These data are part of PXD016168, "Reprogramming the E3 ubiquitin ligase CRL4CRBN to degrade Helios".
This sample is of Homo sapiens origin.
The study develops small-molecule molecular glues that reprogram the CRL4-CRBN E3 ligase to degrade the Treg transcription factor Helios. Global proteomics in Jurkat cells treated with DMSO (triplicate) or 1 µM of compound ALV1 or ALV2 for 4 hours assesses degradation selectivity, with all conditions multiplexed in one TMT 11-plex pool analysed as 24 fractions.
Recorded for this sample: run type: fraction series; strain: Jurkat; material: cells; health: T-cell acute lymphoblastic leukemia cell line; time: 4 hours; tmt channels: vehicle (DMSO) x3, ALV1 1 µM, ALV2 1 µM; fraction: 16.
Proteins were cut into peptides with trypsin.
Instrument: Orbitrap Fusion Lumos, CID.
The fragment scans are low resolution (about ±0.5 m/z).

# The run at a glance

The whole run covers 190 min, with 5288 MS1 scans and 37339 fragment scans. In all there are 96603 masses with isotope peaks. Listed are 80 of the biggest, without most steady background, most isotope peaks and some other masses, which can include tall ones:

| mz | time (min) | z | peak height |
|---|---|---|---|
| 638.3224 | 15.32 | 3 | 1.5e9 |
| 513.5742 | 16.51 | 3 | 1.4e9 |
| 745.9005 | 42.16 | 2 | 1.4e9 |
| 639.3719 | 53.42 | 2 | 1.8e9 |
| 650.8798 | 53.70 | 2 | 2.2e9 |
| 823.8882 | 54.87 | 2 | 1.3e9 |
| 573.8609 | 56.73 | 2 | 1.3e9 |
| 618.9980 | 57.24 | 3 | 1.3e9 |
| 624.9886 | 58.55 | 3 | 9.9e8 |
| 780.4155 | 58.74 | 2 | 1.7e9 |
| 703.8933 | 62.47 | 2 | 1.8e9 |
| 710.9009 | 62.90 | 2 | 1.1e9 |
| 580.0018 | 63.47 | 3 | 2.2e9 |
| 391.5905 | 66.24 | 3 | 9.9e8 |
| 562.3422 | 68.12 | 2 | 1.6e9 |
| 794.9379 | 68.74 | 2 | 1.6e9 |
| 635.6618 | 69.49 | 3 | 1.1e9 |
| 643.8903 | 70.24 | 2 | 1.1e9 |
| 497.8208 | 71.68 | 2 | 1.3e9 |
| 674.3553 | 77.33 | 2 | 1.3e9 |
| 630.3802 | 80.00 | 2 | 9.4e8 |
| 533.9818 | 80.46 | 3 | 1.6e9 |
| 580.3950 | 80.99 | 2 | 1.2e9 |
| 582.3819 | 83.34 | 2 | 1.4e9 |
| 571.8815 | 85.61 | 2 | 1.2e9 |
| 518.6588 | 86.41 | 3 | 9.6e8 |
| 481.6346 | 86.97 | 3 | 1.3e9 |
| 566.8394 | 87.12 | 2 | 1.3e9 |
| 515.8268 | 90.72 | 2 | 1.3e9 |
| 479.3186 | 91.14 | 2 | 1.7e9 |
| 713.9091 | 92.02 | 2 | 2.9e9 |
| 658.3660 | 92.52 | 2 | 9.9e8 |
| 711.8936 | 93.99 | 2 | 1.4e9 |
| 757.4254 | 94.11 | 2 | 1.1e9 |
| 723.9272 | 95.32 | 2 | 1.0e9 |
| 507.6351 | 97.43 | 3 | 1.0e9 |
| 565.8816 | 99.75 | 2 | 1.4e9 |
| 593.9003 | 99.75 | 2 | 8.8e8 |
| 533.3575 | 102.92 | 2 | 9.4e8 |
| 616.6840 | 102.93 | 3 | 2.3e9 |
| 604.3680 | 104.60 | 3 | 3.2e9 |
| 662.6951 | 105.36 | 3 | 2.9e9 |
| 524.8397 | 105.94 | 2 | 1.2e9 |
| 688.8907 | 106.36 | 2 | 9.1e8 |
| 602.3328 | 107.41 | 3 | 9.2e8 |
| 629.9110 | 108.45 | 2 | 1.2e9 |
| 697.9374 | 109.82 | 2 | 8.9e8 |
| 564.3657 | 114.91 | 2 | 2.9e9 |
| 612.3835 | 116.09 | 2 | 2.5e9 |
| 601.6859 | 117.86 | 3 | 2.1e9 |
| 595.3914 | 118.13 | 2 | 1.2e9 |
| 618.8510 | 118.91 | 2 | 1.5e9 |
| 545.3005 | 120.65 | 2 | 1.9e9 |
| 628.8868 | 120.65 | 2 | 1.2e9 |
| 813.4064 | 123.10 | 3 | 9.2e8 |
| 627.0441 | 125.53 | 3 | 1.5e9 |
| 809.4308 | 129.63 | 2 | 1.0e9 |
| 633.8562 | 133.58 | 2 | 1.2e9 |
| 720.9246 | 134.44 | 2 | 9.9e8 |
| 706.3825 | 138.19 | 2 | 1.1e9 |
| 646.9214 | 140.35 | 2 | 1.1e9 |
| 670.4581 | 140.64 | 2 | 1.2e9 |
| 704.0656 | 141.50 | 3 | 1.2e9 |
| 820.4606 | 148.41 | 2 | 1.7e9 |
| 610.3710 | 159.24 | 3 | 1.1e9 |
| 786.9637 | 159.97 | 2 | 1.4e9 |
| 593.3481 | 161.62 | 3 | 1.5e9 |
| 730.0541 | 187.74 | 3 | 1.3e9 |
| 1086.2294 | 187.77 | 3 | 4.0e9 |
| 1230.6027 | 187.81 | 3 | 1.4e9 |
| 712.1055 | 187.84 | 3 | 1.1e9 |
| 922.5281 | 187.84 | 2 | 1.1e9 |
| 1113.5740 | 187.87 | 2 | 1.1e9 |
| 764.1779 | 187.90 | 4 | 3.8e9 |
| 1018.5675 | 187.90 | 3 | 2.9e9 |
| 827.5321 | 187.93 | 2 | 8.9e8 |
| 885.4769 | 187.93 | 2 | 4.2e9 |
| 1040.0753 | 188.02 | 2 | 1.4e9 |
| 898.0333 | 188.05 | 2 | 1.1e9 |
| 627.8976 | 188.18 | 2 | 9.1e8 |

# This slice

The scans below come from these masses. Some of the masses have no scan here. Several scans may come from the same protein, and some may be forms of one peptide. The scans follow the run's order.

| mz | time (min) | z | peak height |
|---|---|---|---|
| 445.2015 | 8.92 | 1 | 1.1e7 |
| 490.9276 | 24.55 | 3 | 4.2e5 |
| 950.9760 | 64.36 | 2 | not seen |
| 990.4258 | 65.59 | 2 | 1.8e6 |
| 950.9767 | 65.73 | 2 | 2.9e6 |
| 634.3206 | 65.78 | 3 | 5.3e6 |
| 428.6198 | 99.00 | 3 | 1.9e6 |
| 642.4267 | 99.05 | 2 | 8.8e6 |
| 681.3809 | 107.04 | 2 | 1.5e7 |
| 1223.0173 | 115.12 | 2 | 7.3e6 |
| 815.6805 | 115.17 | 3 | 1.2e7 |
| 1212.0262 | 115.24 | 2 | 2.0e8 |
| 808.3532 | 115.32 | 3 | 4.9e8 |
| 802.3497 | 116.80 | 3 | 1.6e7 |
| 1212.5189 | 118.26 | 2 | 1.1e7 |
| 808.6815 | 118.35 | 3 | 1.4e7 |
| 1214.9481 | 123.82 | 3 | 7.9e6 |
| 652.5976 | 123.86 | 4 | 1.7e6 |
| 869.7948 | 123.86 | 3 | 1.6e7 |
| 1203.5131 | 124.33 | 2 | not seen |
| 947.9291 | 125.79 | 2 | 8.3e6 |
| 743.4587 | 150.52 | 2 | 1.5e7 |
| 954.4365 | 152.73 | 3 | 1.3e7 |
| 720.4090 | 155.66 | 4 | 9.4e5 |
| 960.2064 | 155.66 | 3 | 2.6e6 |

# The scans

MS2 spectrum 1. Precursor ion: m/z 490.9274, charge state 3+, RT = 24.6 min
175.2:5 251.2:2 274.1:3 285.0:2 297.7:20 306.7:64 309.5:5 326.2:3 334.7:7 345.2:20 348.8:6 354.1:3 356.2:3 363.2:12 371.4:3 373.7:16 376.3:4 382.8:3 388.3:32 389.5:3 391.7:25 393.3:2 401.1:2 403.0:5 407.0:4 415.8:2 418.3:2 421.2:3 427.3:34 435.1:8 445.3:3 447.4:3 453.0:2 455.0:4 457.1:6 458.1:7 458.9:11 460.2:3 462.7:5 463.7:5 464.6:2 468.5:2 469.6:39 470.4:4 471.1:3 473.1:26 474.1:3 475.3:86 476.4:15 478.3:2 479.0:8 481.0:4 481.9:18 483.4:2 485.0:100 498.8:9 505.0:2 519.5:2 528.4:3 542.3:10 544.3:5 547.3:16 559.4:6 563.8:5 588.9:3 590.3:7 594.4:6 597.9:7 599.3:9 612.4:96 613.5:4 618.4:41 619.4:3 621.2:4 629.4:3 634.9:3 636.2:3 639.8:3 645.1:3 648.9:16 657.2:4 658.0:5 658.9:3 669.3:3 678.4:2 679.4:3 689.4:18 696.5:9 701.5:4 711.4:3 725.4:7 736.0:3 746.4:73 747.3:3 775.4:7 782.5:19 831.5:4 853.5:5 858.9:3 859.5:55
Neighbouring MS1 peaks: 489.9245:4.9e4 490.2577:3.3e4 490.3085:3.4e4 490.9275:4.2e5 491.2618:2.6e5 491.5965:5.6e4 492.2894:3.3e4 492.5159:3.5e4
Top candidate: (tmt)-DMAAAGLHSNVR
Match confidence: 99%
Matched peaks: 175.2 = y1 | 306.7 = y5(2+) | 345.2 = b1 | 363.2 = y6(2+) | 373.7 = b6(2+) | 388.3 = y3 | 391.7 = y7(2+) | 427.3 = y8(2+) | 475.3 = y4 | 476.4 = y4 M+1 | 485.0 = precursor-H2O(3+) | 542.3 = b9(2+) | 547.3 = b3 | 599.3 = b10(2+) | 612.4 = y5 | 613.5 = y5 M+1 | 618.4 = b4 | 619.4 = b4 M+1 | 648.9 = b11(2+) | 689.4 = b5 | 725.4 = y6 | 746.4 = b6 | 747.3 = b6 M+1 | 782.5 = y7 | 853.5 = y8 | 859.5 = b7

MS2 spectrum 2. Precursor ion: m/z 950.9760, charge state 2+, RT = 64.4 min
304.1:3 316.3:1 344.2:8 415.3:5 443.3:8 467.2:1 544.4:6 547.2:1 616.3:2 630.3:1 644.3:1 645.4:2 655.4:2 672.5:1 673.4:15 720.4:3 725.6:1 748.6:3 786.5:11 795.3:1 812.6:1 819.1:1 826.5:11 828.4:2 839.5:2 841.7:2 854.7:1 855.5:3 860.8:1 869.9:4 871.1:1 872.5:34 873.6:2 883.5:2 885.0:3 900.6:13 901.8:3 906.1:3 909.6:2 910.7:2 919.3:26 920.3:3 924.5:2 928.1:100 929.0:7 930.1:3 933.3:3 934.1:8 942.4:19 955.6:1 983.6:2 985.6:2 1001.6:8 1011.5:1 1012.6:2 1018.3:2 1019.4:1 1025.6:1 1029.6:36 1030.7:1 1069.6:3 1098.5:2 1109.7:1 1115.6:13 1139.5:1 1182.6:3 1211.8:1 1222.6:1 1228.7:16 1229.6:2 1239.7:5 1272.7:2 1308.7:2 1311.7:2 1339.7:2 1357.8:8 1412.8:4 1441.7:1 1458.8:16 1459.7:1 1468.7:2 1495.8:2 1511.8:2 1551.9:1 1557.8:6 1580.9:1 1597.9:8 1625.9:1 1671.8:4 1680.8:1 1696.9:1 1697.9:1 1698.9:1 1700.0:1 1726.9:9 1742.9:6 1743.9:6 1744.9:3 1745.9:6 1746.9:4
Top candidate: (tmt)-NVTELNEPLS(fo)NEER
Match confidence: 90%
Matched peaks: 304.1 = y2 | 344.2 = b1 | 443.3 = b2 | 544.4 = b3 | 655.4 = b4-H2O | 673.4 = b4 | 786.5 = b5 | 855.5 = y7-NH3 | 872.5 = y7 | 873.6 = y7 M+1 | 883.5 = b6-NH3 | 900.6 = b6 | 901.8 = b6 M+1 | 1001.6 = y8 | 1012.6 = b7-NH3 | 1029.6 = b7 | 1030.7 = b7 M+1 | 1098.5 = y9-NH3 | 1115.6 = y9 | 1228.7 = y10 | 1229.6 = y10 M+1 | 1239.7 = b9 | 1339.7 = y11-H2O | 1357.8 = y11 | 1458.8 = y12 | 1459.7 = y12 M+1 | 1468.7 = b11 | 1557.8 = y13 | 1597.9 = b12 | 1726.9 = b13

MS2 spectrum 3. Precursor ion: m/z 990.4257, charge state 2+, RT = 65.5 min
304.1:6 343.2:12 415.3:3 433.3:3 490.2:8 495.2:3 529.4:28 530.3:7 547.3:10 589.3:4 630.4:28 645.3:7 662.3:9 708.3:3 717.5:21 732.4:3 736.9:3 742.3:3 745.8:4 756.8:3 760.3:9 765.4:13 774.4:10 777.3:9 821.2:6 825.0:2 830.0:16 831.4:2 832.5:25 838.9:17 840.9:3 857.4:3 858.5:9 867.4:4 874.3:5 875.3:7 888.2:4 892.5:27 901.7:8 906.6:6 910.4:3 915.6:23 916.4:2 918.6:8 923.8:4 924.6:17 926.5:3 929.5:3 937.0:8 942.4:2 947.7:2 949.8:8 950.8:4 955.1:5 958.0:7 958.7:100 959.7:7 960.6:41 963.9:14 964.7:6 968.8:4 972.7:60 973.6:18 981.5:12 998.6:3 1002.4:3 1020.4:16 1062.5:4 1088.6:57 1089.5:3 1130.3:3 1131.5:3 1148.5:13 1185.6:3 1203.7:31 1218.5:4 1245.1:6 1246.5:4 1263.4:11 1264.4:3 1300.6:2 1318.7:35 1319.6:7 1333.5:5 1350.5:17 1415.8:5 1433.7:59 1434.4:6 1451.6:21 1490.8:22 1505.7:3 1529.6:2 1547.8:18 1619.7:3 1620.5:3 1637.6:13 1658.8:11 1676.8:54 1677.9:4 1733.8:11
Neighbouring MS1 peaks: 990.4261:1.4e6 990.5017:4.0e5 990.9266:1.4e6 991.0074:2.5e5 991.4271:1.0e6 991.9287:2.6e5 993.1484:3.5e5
Top candidate: (tmt)-LWTSDQQDDDGGEGNN
Match confidence: 99%
Matched peaks: 304.1 = y3 | 343.2 = b1 | 415.3 = y4-H2O | 433.3 = y4 | 490.2 = y5 | 529.4 = b2 | 547.3 = y6 | 630.4 = b3 | 645.3 = y7-NH3 | 662.3 = y7 | 717.5 = b4 | 760.3 = y8-NH3 | 777.3 = y8 | 832.5 = b5 | 874.3 = y9-H2O | 875.3 = y9-NH3 | 892.5 = y9 | 960.6 = b6 | 981.5 = precursor-H2O(2+) | 1002.4 = y10-H2O | 1020.4 = y10 | 1088.6 = b7 | 1089.5 = b7 M+1 | 1131.5 = y11-NH3 | 1148.5 = y11 | 1185.6 = b8-H2O | 1203.7 = b8 | 1246.5 = y12-NH3 | 1263.4 = y12 | 1264.4 = y12 M+1 | 1300.6 = b9-H2O | 1318.7 = b9 | 1319.6 = b9 M+1 | 1333.5 = y13-NH3 | 1350.5 = y13 | 1415.8 = b10-H2O | 1433.7 = b10 | 1451.6 = y14 | 1490.8 = b11 | 1529.6 = b12-H2O | 1547.8 = b12 | 1619.7 = y15-H2O | 1620.5 = y15-H2O M+1 | 1637.6 = y15 | 1658.8 = b13-H2O | 1676.8 = b13 | 1677.9 = b13 M+1 | 1733.8 = b14

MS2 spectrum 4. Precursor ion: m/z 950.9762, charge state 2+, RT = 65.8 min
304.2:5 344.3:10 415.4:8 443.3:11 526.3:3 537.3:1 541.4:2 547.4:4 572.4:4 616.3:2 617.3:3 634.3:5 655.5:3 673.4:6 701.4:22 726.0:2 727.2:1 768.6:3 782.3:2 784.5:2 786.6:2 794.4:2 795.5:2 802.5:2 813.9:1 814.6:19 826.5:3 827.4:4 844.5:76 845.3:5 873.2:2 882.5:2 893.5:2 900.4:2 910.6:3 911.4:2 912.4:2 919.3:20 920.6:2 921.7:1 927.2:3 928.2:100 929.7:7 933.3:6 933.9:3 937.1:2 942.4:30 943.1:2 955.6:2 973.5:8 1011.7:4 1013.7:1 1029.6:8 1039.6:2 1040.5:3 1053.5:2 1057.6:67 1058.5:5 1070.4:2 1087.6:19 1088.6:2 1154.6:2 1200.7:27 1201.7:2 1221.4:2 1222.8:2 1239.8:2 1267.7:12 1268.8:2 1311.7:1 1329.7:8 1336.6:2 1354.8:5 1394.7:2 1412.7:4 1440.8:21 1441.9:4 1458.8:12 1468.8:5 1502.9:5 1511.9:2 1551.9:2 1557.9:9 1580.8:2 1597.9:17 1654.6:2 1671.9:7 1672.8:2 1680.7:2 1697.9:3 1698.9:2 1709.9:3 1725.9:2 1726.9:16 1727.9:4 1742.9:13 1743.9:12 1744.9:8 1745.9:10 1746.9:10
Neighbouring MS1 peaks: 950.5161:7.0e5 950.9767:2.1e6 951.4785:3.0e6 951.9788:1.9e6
Same precursor as scan 2. A modification may sit on another residue here, which would move the fragments between the two sites. Recurring here: scan 2's b1, b2, b11, b12, b13, y2, y12 and y13.
Top candidate: (tmt)-NVT(fo)ELNEPLSNEER
Match confidence: 90%
Matched peaks: 304.2 = y2 | 344.3 = b1 | 415.4 = a2 | 443.3 = b2 | 547.4 = y4 | 572.4 = b3 | 616.3 = y5-H2O | 617.3 = y5-NH3 | 634.3 = y5 | 673.4 = a4 | 701.4 = b4 | 786.6 = a5 | 814.6 = b5 | 826.5 = y7-H2O | 827.4 = y7-NH3 | 844.5 = y7 | 845.3 = y7 M+1 | 910.6 = b6-H2O | 942.4 = precursor-H2O(2+) | 955.6 = y8-H2O | 973.5 = y8 | 1029.6 = a7 | 1039.6 = b7-H2O | 1040.5 = b7-NH3 | 1057.6 = b7 | 1058.5 = b7 M+1 | 1087.6 = y9 | 1088.6 = y9 M+1 | 1154.6 = b8 | 1200.7 = y10 | 1201.7 = y10 M+1 | 1239.8 = a9 | 1267.7 = b9 | 1268.8 = b9 M+1 | 1329.7 = y11 | 1354.8 = b10 | 1440.8 = y12-H2O | 1441.9 = y12-H2O M+1 | 1458.8 = y12 | 1468.8 = b11 | 1557.9 = y13 | 1580.8 = b12-NH3 | 1597.9 = b12 | 1709.9 = b13-NH3 | 1726.9 = b13 | 1727.9 = b13 M+1

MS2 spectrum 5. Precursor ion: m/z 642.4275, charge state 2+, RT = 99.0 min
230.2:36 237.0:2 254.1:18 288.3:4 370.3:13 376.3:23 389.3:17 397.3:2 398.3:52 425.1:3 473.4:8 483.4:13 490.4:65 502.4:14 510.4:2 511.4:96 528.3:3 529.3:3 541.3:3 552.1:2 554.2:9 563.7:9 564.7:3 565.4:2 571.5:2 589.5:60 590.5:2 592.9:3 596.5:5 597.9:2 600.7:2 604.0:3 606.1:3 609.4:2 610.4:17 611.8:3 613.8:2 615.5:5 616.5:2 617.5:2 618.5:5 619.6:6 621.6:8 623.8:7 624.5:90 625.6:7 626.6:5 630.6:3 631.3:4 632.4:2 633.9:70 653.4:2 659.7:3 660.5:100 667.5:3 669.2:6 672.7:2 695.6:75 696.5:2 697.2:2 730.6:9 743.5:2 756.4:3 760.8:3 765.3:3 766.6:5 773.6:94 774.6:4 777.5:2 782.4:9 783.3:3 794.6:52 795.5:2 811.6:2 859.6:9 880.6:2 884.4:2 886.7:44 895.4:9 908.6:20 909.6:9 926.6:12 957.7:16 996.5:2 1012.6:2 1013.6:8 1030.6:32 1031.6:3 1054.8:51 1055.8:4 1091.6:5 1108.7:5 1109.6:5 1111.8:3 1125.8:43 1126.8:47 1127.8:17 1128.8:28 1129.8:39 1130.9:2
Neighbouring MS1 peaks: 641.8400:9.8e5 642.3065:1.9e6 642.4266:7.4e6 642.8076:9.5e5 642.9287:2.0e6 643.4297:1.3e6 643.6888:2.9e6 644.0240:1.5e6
Top candidate: (tmt)-PALLAVNK(tmt)
Match confidence: 99%
Matched peaks: 370.3 = a2 | 376.3 = y1 | 398.3 = b2 | 473.4 = y2-NH3 | 483.4 = a3 | 490.4 = y2 | 511.4 = b3 | 571.5 = y3-H2O | 589.5 = y3 | 590.5 = y3 M+1 | 596.5 = a4 | 624.5 = b4 | 625.6 = b4 M+1 | 633.9 = precursor-H2O(2+) | 660.5 = y4 | 695.6 = b5 | 696.5 = b5 M+1 | 766.6 = a6 | 773.6 = y5 | 774.6 = y5 M+1 | 794.6 = b6 | 795.5 = b6 M+1 | 886.7 = y6 | 908.6 = b7 | 909.6 = b7 M+1 | 957.7 = y7

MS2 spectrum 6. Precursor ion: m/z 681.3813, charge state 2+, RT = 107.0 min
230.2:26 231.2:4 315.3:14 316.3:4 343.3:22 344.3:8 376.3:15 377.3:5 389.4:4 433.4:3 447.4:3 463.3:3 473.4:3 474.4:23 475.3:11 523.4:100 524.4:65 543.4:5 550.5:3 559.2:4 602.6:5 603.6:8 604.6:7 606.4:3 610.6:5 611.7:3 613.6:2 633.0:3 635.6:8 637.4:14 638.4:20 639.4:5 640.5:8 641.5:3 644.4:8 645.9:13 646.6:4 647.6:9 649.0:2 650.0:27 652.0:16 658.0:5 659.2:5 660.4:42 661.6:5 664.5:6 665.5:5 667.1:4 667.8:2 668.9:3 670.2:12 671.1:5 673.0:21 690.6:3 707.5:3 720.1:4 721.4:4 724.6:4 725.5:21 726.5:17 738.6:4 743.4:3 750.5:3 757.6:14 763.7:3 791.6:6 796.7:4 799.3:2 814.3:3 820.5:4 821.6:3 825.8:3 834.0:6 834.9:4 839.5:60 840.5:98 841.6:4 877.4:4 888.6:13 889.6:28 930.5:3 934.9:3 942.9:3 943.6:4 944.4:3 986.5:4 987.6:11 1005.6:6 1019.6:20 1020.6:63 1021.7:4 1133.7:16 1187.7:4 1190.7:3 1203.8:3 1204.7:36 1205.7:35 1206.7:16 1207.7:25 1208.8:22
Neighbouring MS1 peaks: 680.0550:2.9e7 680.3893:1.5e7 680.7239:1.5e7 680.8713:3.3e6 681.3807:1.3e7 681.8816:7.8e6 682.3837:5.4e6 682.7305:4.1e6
Top candidate: (tmt)-IMYSDFK(tmt)
Match confidence: 99%
Matched peaks: 315.3 = a1 | 343.3 = b1 | 376.3 = y1 | 377.3 = y1 M+1 | 474.4 = b2 | 523.4 = y2 | 637.4 = b3 | 638.4 = y3 | 639.4 = y3 M+1 | 707.5 = y4-H2O | 724.6 = b4 | 725.5 = y4 | 839.5 = b5 | 888.6 = y5 | 986.5 = b6 | 1019.6 = y6

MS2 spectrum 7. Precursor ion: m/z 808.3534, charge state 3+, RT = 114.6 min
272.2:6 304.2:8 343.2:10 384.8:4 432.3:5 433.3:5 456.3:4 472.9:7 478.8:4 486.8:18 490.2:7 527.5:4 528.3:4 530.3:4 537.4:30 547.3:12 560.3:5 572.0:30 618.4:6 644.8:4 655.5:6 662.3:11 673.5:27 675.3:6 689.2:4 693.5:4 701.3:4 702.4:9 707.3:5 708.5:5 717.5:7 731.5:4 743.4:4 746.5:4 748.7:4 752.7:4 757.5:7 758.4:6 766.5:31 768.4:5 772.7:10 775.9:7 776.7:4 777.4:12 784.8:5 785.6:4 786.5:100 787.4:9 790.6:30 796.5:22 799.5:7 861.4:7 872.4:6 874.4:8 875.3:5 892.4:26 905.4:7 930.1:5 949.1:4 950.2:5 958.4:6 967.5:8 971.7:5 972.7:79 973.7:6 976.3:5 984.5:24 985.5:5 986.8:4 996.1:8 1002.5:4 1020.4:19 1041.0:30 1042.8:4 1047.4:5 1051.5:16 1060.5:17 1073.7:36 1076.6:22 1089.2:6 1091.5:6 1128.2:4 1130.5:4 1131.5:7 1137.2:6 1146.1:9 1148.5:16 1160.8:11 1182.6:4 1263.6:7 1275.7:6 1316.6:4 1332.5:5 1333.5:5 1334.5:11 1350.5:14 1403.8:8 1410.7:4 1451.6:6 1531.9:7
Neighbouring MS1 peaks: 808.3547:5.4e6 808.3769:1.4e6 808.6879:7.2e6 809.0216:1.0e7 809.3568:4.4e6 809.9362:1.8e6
Against scan 3, the neutral mass is about 443.20 Da heavier. Recurring here: that scan's y7, y8, y9, y10, y11, y12, y13 and y14. Shifted by that mass: scan 3's b1 to 786.5 (b5 here), b2 to 972.7 (b6 here), b3 to 1073.7 (b7 here), b4 to 1160.8 (b8 here), b5 to 1275.7 (b9 here).
Top candidate: (tmt)-DNLTLWTSDQQDDDGGEGNN
Match confidence: 99%
Matched peaks: 304.2 = y3 | 486.8 = b6(2+) | 490.2 = y5 | 537.4 = b7(2+) | 547.3 = y6 | 655.5 = b4-H2O | 662.3 = y7 | 673.5 = b4 | 702.4 = b10(2+) | 766.5 = b11(2+) | 777.4 = y8 | 786.5 = b5 | 787.4 = b5 M+1 | 874.4 = y9-H2O | 892.4 = y9 | 967.5 = b15(2+) | 972.7 = b6 | 973.7 = b6 M+1 | 996.1 = b16(2+) | 1020.4 = y10 | 1051.5 = b17-H2O(2+) | 1060.5 = b17(2+) | 1073.7 = b7 | 1089.2 = b18(2+) | 1130.5 = y11-H2O | 1131.5 = y11-NH3 | 1146.1 = b19(2+) | 1148.5 = y11 | 1160.8 = b8 | 1263.6 = y12 | 1275.7 = b9 | 1332.5 = y13-H2O | 1350.5 = y13 | 1403.8 = b10 | 1451.6 = y14 | 1531.9 = b11

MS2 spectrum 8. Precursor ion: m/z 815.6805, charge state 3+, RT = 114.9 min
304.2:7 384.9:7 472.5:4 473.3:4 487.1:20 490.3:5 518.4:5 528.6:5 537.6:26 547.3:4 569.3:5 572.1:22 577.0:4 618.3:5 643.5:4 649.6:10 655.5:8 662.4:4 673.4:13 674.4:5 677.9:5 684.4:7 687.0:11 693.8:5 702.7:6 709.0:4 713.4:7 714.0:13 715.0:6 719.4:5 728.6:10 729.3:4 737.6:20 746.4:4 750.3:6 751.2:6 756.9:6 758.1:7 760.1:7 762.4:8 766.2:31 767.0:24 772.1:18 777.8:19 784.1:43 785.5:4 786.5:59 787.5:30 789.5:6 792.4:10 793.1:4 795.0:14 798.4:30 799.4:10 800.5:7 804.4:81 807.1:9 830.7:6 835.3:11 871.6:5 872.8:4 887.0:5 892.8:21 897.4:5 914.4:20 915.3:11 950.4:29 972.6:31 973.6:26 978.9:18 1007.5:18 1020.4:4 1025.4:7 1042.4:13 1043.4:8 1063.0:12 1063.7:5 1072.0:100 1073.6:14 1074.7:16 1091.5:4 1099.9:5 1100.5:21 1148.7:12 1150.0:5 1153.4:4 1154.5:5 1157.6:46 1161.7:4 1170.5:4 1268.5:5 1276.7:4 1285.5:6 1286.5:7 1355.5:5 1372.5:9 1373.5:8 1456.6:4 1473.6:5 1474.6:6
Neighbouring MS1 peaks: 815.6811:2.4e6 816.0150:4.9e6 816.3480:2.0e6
Compared with scan 7, this peptide measures about 21.98 Da heavier. Shared peaks include scan 7's b6, b7, b7(2+), b11(2+), y3, y5, y6 and y7. Shifted by that mass, divided by the ion's charge: that scan's b15(2+) to 978.9, y9 to 914.4, y10 to 1042.4, y11 to 1170.5, y12 to 1285.5.
Top candidate: (tmt)-DNLTLWTSDQQDDDGGEGNN, carrying a sodium ion in place of a proton (+21.982 Da) at an undetermined site
Match confidence: 90%
Matched peaks: 304.2 = y3 | 490.3 = y5 | 537.6 = b7(2+) | 547.3 = y6 | 655.5 = b4-H2O | 662.4 = y7 | 673.4 = b4 | 674.4 = b4 M+1 | 766.2 = b11(2+) | 786.5 = b5 | 787.5 = b5 M+1 | 835.3 = b12(2+) | 892.8 = b13(2+) | 914.4 = y9 | 915.3 = y9 M+1 | 950.4 = b14(2+) | 972.6 = b6 | 978.9 = b15(2+) | 1025.4 = y10-NH3 | 1042.4 = y10 | 1043.4 = y10 M+1 | 1073.6 = b7 | 1153.4 = y11-NH3 | 1170.5 = y11 | 1268.5 = y12-NH3 | 1285.5 = y12 | 1355.5 = y13-NH3 | 1372.5 = y13 | 1373.5 = y13 M+1 | 1473.6 = y14

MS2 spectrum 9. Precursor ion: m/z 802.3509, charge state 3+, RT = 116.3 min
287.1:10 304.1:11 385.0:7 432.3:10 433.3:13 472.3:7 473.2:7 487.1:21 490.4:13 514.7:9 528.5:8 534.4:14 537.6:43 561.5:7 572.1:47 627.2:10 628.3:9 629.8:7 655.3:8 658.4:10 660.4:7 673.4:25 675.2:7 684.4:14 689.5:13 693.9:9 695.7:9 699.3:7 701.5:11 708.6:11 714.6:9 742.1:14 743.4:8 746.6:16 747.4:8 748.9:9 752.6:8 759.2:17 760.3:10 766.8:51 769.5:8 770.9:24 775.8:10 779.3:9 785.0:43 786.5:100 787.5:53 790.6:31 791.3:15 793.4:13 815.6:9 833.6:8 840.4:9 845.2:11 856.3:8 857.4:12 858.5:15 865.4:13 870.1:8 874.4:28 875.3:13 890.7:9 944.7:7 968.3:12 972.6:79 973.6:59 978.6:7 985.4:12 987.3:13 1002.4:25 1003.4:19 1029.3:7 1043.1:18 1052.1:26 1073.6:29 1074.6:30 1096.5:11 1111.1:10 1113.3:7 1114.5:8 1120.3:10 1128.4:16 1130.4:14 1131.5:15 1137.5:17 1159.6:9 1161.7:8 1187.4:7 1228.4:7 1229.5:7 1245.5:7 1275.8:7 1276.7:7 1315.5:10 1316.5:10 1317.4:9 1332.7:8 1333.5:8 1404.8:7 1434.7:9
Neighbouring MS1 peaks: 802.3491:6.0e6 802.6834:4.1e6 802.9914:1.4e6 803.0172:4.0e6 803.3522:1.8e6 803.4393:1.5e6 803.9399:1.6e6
Compared with scan 7, the neutral mass is about 18.01 Da lighter. Shared peaks include that scan's b5, b6, b7, b7(2+), b9, b11(2+), y3 and y5. Shifted by that mass: that scan's y8 to 759.2, y9 to 874.4, y10 to 1002.4, y11 to 1130.4, y12 to 1245.5.
Top candidate: (tmt)-DNLTLWTSDQQDDD(-h2o)GGEGNN
Match confidence: 55%
Lower-ranked matches: (tmt)-DNLTLWTSDQQDD(-h2o)DGGEGNN - 20%; (tmt)-DNLTLWTSDQQD(-h2o)DDGGEGNN - 15%
Same sequence; the site is what is uncertain.
Matched peaks under the best match: 287.1 = y3-NH3 | 304.1 = y3 | 433.3 = y4 | 472.3 = y5-H2O | 490.4 = y5 | 537.6 = b7(2+) | 673.4 = b4 | 759.2 = y8 | 760.3 = y8 M+1 | 766.8 = b11(2+) | 769.5 = b5-NH3 | 786.5 = b5 | 787.5 = b5 M+1 | 856.3 = y9-H2O | 874.4 = y9 | 875.3 = y9 M+1 | 944.7 = a6 | 972.6 = b6 | 973.6 = b6 M+1 | 1002.4 = y10 | 1003.4 = y10 M+1 | 1073.6 = b7 | 1113.3 = y11-NH3 | 1130.4 = y11 | 1228.4 = y12-NH3 | 1229.5 = y12-NH3 M+1 | 1245.5 = y12 | 1275.8 = b9 | 1276.7 = b9 M+1 | 1315.5 = y13-NH3 | 1316.5 = y13-NH3 M+1 | 1332.7 = y13 | 1333.5 = y13 M+1

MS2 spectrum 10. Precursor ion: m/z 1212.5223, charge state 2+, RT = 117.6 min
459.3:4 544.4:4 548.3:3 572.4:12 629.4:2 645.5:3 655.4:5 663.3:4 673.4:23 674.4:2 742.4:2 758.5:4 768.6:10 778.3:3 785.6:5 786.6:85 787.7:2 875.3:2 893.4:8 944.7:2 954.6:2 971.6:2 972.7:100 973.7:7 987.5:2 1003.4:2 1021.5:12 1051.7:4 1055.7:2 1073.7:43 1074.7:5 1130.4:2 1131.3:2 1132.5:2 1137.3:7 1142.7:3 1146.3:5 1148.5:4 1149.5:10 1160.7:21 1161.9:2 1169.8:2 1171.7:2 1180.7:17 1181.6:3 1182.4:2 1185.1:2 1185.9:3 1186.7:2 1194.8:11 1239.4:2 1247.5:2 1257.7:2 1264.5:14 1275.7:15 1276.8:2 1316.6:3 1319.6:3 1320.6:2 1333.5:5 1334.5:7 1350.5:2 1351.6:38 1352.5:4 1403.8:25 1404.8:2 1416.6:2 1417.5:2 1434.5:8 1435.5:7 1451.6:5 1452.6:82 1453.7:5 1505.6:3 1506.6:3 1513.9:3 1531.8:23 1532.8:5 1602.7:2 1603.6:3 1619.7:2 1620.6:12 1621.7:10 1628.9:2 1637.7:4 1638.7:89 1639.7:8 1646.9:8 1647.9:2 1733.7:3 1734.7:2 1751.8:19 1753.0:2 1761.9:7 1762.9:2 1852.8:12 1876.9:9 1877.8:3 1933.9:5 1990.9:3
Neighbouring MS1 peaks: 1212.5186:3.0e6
Top candidate: (tmt)-DNLTLWTSDQQDDDGGEGN(deam)N
Match confidence: 50%
Lower-ranked matches: (tmt)-DNLTLWTSDQQDDDGGEGNN(deam) - 45%
Same sequence; the site is what is uncertain.
Matched peaks under the best match: 459.3 = b2 | 544.4 = a3 | 548.3 = y6 | 572.4 = b3 | 645.5 = a4 | 655.4 = b4-H2O | 663.3 = y7 | 673.4 = b4 | 674.4 = b4 M+1 | 758.5 = a5 | 768.6 = b5-H2O | 778.3 = y8 | 786.6 = b5 | 787.7 = b5 M+1 | 875.3 = y9-H2O | 893.4 = y9 | 954.6 = b6-H2O | 972.7 = b6 | 973.7 = b6 M+1 | 1003.4 = y10-H2O | 1021.5 = y10 | 1055.7 = b7-H2O | 1073.7 = b7 | 1074.7 = b7 M+1 | 1142.7 = b8-H2O | 1149.5 = y11 | 1160.7 = b8 | 1161.9 = b8 M+1 | 1247.5 = y12-NH3 | 1257.7 = b9-H2O | 1264.5 = y12 | 1275.7 = b9 | 1276.8 = b9 M+1 | 1333.5 = y13-H2O | 1334.5 = y13-NH3 | 1351.6 = y13 | 1352.5 = y13 M+1 | 1403.8 = b10 | 1404.8 = b10 M+1 | 1434.5 = y14-H2O | 1452.6 = y14 | 1453.7 = y14 M+1 | 1513.9 = b11-H2O | 1531.8 = b11 | 1532.8 = b11 M+1 | 1620.6 = y15-H2O | 1628.9 = b12-H2O | 1638.7 = y15 | 1639.7 = y15 M+1 | 1646.9 = b12 | 1647.9 = b12 M+1 | 1733.7 = y16-H2O | 1751.8 = y16 | 1761.9 = b13 | 1762.9 = b13 M+1 | 1852.8 = y17 | 1876.9 = b14 | 1877.8 = b14 M+1 | 1933.9 = b15 | 1990.9 = b16

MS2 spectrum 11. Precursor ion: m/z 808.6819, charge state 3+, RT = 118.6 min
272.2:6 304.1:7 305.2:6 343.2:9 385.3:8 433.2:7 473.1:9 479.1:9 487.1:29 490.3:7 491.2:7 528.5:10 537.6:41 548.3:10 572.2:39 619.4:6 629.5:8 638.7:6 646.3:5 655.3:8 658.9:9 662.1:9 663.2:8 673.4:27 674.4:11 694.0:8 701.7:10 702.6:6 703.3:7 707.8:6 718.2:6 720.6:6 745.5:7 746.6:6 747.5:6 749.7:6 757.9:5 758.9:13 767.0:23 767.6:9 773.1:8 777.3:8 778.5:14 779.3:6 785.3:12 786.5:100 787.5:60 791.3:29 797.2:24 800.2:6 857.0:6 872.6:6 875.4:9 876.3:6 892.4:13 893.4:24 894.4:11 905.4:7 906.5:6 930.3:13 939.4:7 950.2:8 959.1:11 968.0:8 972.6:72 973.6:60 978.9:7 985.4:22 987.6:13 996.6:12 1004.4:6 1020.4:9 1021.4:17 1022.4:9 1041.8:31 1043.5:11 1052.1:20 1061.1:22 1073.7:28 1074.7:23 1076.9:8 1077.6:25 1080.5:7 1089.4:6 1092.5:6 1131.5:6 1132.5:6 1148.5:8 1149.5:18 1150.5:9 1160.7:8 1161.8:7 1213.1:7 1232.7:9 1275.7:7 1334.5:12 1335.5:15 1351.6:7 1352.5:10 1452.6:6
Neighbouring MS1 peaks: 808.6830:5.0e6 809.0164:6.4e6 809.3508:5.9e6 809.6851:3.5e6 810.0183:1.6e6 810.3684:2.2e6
Against scan 7, the neutral mass is about 0.99 Da heavier. Shared peaks include scan 7's b9, b11(2+), b15(2+), b16(2+), y3, y5, y8 and y9.
Top candidate: (tmt)-DNLTLWTSDQQ(deam)DDDGGEGNN
Match confidence: 65%
Lower-ranked matches: (tmt)-DNLTLWTSDQ(deam)QDDDGGEGNN - 25%
Same sequence; the site is what is uncertain.
Matched peaks under the best match: 304.1 = y3 | 433.2 = y4 | 490.3 = y5 | 537.6 = b7(2+) | 572.2 = b3 | 655.3 = b4-H2O | 673.4 = b4 | 674.4 = b4 M+1 | 767.0 = b11(2+) | 777.3 = y8 | 786.5 = b5 | 787.5 = b5 M+1 | 892.4 = y9 | 939.4 = b14(2+) | 959.1 = b15-H2O(2+) | 968.0 = b15(2+) | 972.6 = b6 | 987.6 = b16-H2O(2+) | 996.6 = b16(2+) | 1004.4 = y10-NH3 | 1021.4 = y10 | 1022.4 = y10 M+1 | 1052.1 = b17-H2O(2+) | 1061.1 = b17(2+) | 1073.7 = b7 | 1074.7 = b7 M+1 | 1080.5 = b18-H2O(2+) | 1149.5 = y11 | 1150.5 = y11 M+1 | 1160.7 = b8 | 1161.8 = b8 M+1 | 1275.7 = b9 | 1334.5 = y13-NH3 | 1351.6 = y13 | 1452.6 = y14

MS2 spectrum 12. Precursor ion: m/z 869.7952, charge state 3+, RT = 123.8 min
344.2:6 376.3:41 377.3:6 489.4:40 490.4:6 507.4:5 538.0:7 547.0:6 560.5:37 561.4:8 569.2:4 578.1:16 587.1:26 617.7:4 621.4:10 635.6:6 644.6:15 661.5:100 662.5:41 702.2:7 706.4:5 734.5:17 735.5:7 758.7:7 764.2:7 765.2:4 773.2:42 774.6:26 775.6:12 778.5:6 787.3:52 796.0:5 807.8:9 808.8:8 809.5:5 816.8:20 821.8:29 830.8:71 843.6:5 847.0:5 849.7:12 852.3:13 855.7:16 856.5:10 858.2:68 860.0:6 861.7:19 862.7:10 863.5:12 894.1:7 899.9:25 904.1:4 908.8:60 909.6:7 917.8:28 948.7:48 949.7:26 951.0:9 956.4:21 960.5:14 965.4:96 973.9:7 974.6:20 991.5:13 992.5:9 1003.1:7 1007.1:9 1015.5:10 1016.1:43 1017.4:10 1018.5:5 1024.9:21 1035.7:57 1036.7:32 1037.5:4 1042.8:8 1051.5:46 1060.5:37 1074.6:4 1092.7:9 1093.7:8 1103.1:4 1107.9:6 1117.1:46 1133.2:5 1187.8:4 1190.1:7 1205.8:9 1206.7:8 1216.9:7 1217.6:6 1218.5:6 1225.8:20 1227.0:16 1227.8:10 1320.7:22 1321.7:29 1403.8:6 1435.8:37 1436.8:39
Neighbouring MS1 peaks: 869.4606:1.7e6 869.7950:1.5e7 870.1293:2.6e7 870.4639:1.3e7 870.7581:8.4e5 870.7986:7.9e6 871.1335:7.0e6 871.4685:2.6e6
Top candidate: (tmt)-NYNLEQTLDDHSSSITAIK(tmt)
Match confidence: 99%
Matched peaks: 344.2 = b1 | 376.3 = y1 | 377.3 = y1 M+1 | 489.4 = y2 | 507.4 = b2 | 560.5 = y3 | 561.4 = y3 M+1 | 578.1 = y9-H2O(2+) | 587.1 = y9(2+) | 621.4 = b3 | 644.6 = y10(2+) | 661.5 = y4 | 662.5 = y4 M+1 | 702.2 = y11(2+) | 734.5 = b4 | 735.5 = b4 M+1 | 758.7 = y12(2+) | 774.6 = y5 | 775.6 = y5 M+1 | 787.3 = b11(2+) | 830.8 = b12(2+) | 843.6 = y6-H2O | 861.7 = y6 | 862.7 = y6 M+1 | 863.5 = b5 | 917.8 = b14(2+) | 948.7 = y7 | 949.7 = y7 M+1 | 991.5 = b6 | 992.5 = b6 M+1 | 1024.9 = b16(2+) | 1035.7 = y8 | 1036.7 = y8 M+1 | 1074.6 = b7-H2O | 1092.7 = b7 | 1093.7 = b7 M+1 | 1205.8 = b8 | 1206.7 = b8 M+1 | 1320.7 = b9 | 1435.8 = b10 | 1436.8 = b10 M+1

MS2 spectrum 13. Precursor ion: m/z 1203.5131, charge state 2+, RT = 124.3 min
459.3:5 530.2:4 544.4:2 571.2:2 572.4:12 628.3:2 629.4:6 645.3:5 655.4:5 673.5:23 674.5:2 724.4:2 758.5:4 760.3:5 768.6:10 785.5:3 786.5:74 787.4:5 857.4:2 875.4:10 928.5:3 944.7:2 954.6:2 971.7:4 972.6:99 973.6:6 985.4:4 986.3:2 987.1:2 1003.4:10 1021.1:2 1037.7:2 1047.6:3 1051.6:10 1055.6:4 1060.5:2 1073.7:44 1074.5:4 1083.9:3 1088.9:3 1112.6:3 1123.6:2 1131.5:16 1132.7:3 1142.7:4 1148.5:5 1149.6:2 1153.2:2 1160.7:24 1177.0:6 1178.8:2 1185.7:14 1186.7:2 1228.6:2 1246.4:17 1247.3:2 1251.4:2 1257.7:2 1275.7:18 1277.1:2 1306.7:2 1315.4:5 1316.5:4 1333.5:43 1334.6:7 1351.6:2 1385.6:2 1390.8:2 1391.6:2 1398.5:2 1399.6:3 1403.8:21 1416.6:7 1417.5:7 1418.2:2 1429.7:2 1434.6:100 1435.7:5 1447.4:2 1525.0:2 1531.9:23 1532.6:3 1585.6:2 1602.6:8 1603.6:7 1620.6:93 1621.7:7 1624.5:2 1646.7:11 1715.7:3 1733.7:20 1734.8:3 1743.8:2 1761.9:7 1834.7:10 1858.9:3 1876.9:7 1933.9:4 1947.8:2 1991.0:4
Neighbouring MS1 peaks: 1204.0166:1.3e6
Top candidate: (tmt)-DNLTLWTSDQQDDDGGEGN(-nh3)N
Match confidence: 35%
Lower-ranked matches: (tmt)-DNLTLWTSDQQDDDGGEGNN(-nh3) - 35%
Same sequence; the site is what is uncertain.
Matched peaks under the best match: 459.3 = b2 | 530.2 = y6 | 544.4 = a3 | 572.4 = b3 | 645.3 = y7 | 655.4 = b4-H2O | 673.5 = b4 | 674.5 = b4 M+1 | 758.5 = a5 | 760.3 = y8 | 768.6 = b5-H2O | 786.5 = b5 | 787.4 = b5 M+1 | 857.4 = y9-H2O | 875.4 = y9 | 944.7 = a6 | 954.6 = b6-H2O | 972.6 = b6 | 973.6 = b6 M+1 | 985.4 = y10-H2O | 986.3 = y10-H2O M+1 | 1003.4 = y10 | 1055.6 = b7-H2O | 1073.7 = b7 | 1074.5 = b7 M+1 | 1131.5 = y11 | 1142.7 = b8-H2O | 1160.7 = b8 | 1246.4 = y12 | 1247.3 = y12 M+1 | 1257.7 = b9-H2O | 1275.7 = b9 | 1315.4 = y13-H2O | 1333.5 = y13 | 1334.6 = y13 M+1 | 1403.8 = b10 | 1416.6 = y14-H2O | 1434.6 = y14 | 1435.7 = y14 M+1 | 1531.9 = b11 | 1602.6 = y15-H2O | 1620.6 = y15 | 1621.7 = y15 M+1 | 1646.7 = b12 | 1715.7 = y16-H2O | 1733.7 = y16 | 1734.8 = y16 M+1 | 1761.9 = b13 | 1834.7 = y17 | 1858.9 = b14-H2O | 1876.9 = b14 | 1933.9 = b15 | 1991.0 = b16

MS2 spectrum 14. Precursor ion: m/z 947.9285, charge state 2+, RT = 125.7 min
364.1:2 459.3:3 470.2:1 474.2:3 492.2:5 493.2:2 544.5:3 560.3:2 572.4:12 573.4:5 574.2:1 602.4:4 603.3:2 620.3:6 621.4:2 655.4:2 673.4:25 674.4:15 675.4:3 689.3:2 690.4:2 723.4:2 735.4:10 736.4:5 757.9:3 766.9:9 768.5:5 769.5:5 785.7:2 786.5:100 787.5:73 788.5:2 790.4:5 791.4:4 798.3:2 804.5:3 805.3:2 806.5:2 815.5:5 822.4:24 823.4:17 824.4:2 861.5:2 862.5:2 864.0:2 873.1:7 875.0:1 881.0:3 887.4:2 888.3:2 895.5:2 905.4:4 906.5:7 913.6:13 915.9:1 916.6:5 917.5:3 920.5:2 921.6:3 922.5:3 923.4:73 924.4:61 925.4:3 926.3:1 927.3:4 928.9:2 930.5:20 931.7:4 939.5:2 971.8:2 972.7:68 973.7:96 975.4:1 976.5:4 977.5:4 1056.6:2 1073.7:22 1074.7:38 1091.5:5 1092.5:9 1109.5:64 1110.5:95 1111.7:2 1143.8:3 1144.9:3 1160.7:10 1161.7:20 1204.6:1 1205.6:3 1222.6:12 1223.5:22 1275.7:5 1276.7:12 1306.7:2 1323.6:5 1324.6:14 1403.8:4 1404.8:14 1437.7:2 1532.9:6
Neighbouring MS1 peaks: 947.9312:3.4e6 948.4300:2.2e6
Against scan 7, the neutral mass is about 528.20 Da lighter. Shared peaks include that scan's b4, b5, b6, b7, b8, b9 and b10. Moved by the same mass: that scan's y10 to 492.2 (y4 here), y11 to 620.3 (y5 here), y12 to 735.4 (y6 here), y13 to 822.4 (y7 here), y14 to 923.4 (y8 here).
Top candidate: (tmt)-DNLTLWTSDQQDDD
Match confidence: 99%
Matched peaks: 459.3 = b2 | 474.2 = y4-H2O | 492.2 = y4 | 544.5 = a3 | 572.4 = b3 | 573.4 = b3 M+1 | 602.4 = y5-H2O | 620.3 = y5 | 621.4 = y5 M+1 | 673.4 = b4 | 735.4 = y6 | 736.4 = y6 M+1 | 768.5 = b5-H2O | 786.5 = b5 | 822.4 = y7 | 905.4 = y8-H2O | 906.5 = y8-NH3 | 923.4 = y8 | 972.7 = b6 | 1056.6 = b7-NH3 | 1073.7 = b7 | 1091.5 = y9-H2O | 1092.5 = y9-NH3 | 1109.5 = y9 | 1160.7 = b8 | 1205.6 = y10-NH3 | 1222.6 = y10 | 1275.7 = b9 | 1323.6 = y11 | 1403.8 = b10

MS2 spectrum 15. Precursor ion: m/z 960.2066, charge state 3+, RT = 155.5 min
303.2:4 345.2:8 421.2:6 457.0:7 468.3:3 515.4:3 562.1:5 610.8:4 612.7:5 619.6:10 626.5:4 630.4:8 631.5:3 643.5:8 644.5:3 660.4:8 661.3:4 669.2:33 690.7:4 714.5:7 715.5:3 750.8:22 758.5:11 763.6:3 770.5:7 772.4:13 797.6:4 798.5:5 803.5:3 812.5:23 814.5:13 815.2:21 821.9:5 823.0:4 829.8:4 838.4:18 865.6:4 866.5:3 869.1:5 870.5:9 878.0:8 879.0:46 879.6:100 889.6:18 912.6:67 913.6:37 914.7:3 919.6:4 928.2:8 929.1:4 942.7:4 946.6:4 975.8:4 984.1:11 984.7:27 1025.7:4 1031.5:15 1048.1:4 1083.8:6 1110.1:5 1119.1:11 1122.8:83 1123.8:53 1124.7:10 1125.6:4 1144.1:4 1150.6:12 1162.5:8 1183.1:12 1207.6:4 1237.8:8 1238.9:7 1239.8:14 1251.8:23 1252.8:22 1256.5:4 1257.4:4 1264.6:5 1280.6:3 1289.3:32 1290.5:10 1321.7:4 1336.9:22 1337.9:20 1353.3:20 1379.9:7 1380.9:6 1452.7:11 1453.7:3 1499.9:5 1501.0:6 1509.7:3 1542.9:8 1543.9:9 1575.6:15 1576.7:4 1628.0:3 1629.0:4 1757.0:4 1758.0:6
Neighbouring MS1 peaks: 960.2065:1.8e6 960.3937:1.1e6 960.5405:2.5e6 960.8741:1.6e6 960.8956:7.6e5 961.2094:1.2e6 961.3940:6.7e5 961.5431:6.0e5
Top candidate: K(tmt)LAQQYYLVYQEPIPTAQLVQR
Match confidence: 98%
Matched peaks: 303.2 = y2 | 515.4 = y4 | 619.6 = b8(2+) | 643.5 = y5 | 644.5 = y5 M+1 | 669.2 = b9(2+) | 690.7 = y12(2+) | 714.5 = y6 | 715.5 = y6 M+1 | 750.8 = b10(2+) | 772.4 = y13(2+) | 797.6 = y7-H2O | 812.5 = y14-H2O(2+) | 814.5 = b11(2+) | 878.0 = y15(2+) | 879.0 = b12(2+) | 912.6 = y8 | 913.6 = y8 M+1 | 984.1 = b14(2+) | 1025.7 = y9 | 1119.1 = b17(2+) | 1122.8 = y10 | 1123.8 = y10 M+1 | 1183.1 = b18(2+) | 1237.8 = b8 | 1238.9 = b8 M+1 | 1251.8 = y11 | 1252.8 = y11 M+1 | 1336.9 = b9 | 1337.9 = b9 M+1 | 1379.9 = y12 | 1380.9 = y12 M+1 | 1499.9 = b10 | 1542.9 = y13 | 1628.0 = b11 | 1757.0 = b12

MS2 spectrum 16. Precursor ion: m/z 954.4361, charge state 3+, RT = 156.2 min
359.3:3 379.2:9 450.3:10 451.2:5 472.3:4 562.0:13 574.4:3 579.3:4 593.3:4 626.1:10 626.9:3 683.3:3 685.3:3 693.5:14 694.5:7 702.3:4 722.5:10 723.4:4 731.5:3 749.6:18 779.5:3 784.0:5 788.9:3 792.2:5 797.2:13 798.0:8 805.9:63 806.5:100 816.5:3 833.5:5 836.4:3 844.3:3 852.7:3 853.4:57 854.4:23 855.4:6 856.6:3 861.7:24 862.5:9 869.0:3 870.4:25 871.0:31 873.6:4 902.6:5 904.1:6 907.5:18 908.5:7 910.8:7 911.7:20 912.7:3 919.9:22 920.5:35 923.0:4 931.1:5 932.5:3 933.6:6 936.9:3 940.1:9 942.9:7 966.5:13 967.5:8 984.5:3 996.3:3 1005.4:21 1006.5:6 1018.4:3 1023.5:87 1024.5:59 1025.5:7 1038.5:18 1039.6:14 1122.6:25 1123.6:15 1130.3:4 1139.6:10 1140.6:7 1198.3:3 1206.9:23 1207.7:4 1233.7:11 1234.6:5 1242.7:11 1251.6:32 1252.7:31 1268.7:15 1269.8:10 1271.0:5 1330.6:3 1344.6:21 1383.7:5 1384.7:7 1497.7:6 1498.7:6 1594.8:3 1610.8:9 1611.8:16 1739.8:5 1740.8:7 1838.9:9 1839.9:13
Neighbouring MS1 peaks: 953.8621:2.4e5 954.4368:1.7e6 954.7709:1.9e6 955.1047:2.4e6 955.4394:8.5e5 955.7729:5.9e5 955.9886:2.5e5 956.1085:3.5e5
Top candidate: (tmt)-ESFEGQMTEDNIEVGIC(cam)NEAGFR
Match confidence: 99%
Matched peaks: 359.3 = b1 | 379.2 = y3 | 450.3 = y4 | 562.0 = y10(2+) | 579.3 = y5 | 593.3 = b3 | 693.5 = y6 | 694.5 = y6 M+1 | 722.5 = b4 | 723.4 = b4 M+1 | 749.6 = b11(2+) | 779.5 = b5 | 797.2 = b12-H2O(2+) or y14(2+) | 805.9 = b12(2+) | 836.4 = y7-NH3 | 853.4 = y7 | 854.4 = y7 M+1 | 861.7 = b13-H2O(2+) or y15(2+) | 870.4 = b13(2+) | 907.5 = b6 | 908.5 = b6 M+1 | 919.9 = b14(2+) | 966.5 = y8 | 967.5 = y8 M+1 | 1005.4 = y9-H2O or b16(2+) | 1023.5 = y9 | 1024.5 = y9 M+1 | 1038.5 = b7 | 1039.6 = b7 M+1 | 1122.6 = y10 | 1123.6 = y10 M+1 | 1139.6 = b8 | 1140.6 = b8 M+1 | 1206.9 = b19(2+) | 1251.6 = y11 | 1252.7 = y11 M+1 | 1268.7 = b9 | 1269.8 = b9 M+1 | 1383.7 = b10 | 1497.7 = b11 | 1498.7 = b11 M+1 | 1610.8 = b12 | 1739.8 = b13 | 1838.9 = b14 | 1839.9 = b14 M+1

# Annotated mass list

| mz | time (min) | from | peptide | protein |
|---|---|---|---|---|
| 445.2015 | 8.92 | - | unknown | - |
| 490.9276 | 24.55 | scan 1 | (tmt)-DMAAAGLHSNVR | ANAPC7 |
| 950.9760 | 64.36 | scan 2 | (tmt)-NVTELNEPLS(fo)NEER | YWHAG |
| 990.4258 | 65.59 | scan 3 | (tmt)-LWTSDQQDDDGGEGNN | YWHAG |
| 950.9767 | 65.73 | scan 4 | (tmt)-NVT(fo)ELNEPLSNEER | YWHAG |
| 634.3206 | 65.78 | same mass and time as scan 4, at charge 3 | (tmt)-NVT(fo)ELNEPLSNEER | YWHAG |
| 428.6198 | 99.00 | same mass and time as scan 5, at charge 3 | (tmt)-PALLAVNK(tmt) | GTPBP10 |
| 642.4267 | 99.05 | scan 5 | (tmt)-PALLAVNK(tmt) | GTPBP10 |
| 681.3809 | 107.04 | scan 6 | (tmt)-IMYSDFK(tmt) | GTPBP10 |
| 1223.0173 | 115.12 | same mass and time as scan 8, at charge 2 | (tmt)-DNLTLWTSDQQDDDGGEGNN and a sodium ion in place of a proton (+21.982 Da), position not fixed by the fragments | YWHAG |
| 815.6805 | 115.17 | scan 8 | (tmt)-DNLTLWTSDQQDDDGGEGNN and a sodium ion in place of a proton (+21.982 Da), position not fixed by the fragments | YWHAG |
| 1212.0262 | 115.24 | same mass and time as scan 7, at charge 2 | (tmt)-DNLTLWTSDQQDDDGGEGNN | YWHAG |
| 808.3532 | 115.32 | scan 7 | (tmt)-DNLTLWTSDQQDDDGGEGNN | YWHAG |
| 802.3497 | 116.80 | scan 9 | (tmt)-DNLTLWTSDQQDDD(-h2o)GGEGNN (site uncertain) | YWHAG |
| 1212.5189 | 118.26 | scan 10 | (tmt)-DNLTLWTSDQQDDDGGEGN(deam)N (site uncertain) | YWHAG |
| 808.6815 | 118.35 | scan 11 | (tmt)-DNLTLWTSDQQ(deam)DDDGGEGNN (site uncertain) | YWHAG |
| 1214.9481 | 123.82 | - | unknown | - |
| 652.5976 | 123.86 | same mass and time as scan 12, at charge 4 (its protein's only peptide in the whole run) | (tmt)-NYNLEQTLDDHSSSITAIK(tmt) | WDR62 (rests on one peptide) |
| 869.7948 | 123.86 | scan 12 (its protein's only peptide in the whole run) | (tmt)-NYNLEQTLDDHSSSITAIK(tmt) | WDR62 (rests on one peptide) |
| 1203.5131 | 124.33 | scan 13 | (tmt)-DNLTLWTSDQQDDDGGEGN(-nh3)N (only a guess) | YWHAG, if the peptide is right |
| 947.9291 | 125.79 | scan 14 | (tmt)-DNLTLWTSDQQDDD | YWHAG |
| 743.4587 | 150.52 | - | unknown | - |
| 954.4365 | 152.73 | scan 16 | (tmt)-ESFEGQMTEDNIEVGIC(cam)NEAGFR | PSMA2 |
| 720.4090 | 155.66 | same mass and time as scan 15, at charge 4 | K(tmt)LAQQYYLVYQEPIPTAQLVQR | PSMA2 |
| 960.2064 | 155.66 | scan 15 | K(tmt)LAQQYYLVYQEPIPTAQLVQR | PSMA2 |

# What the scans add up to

- Scans 2, 3, 4, 7, 8, 9, 10, 11 and 14: 4 peptides of 14-3-3 protein gamma (YWHAG, P61981). These scans cover residues 29-42 and 228-247 of its 247 residues. Scan 13 may belong here too.
- Scans 5 and 6: 2 peptides of GTP-binding protein 10 (GTPBP10, A4D1E9). These scans cover residues 190-196 and 272-279 of its 387 residues.
- Scans 15 and 16: 2 peptides of Proteasome subunit alpha type-2 (PSMA2, P25787). These scans cover residues 92-113 and 197-219 of its 234 residues.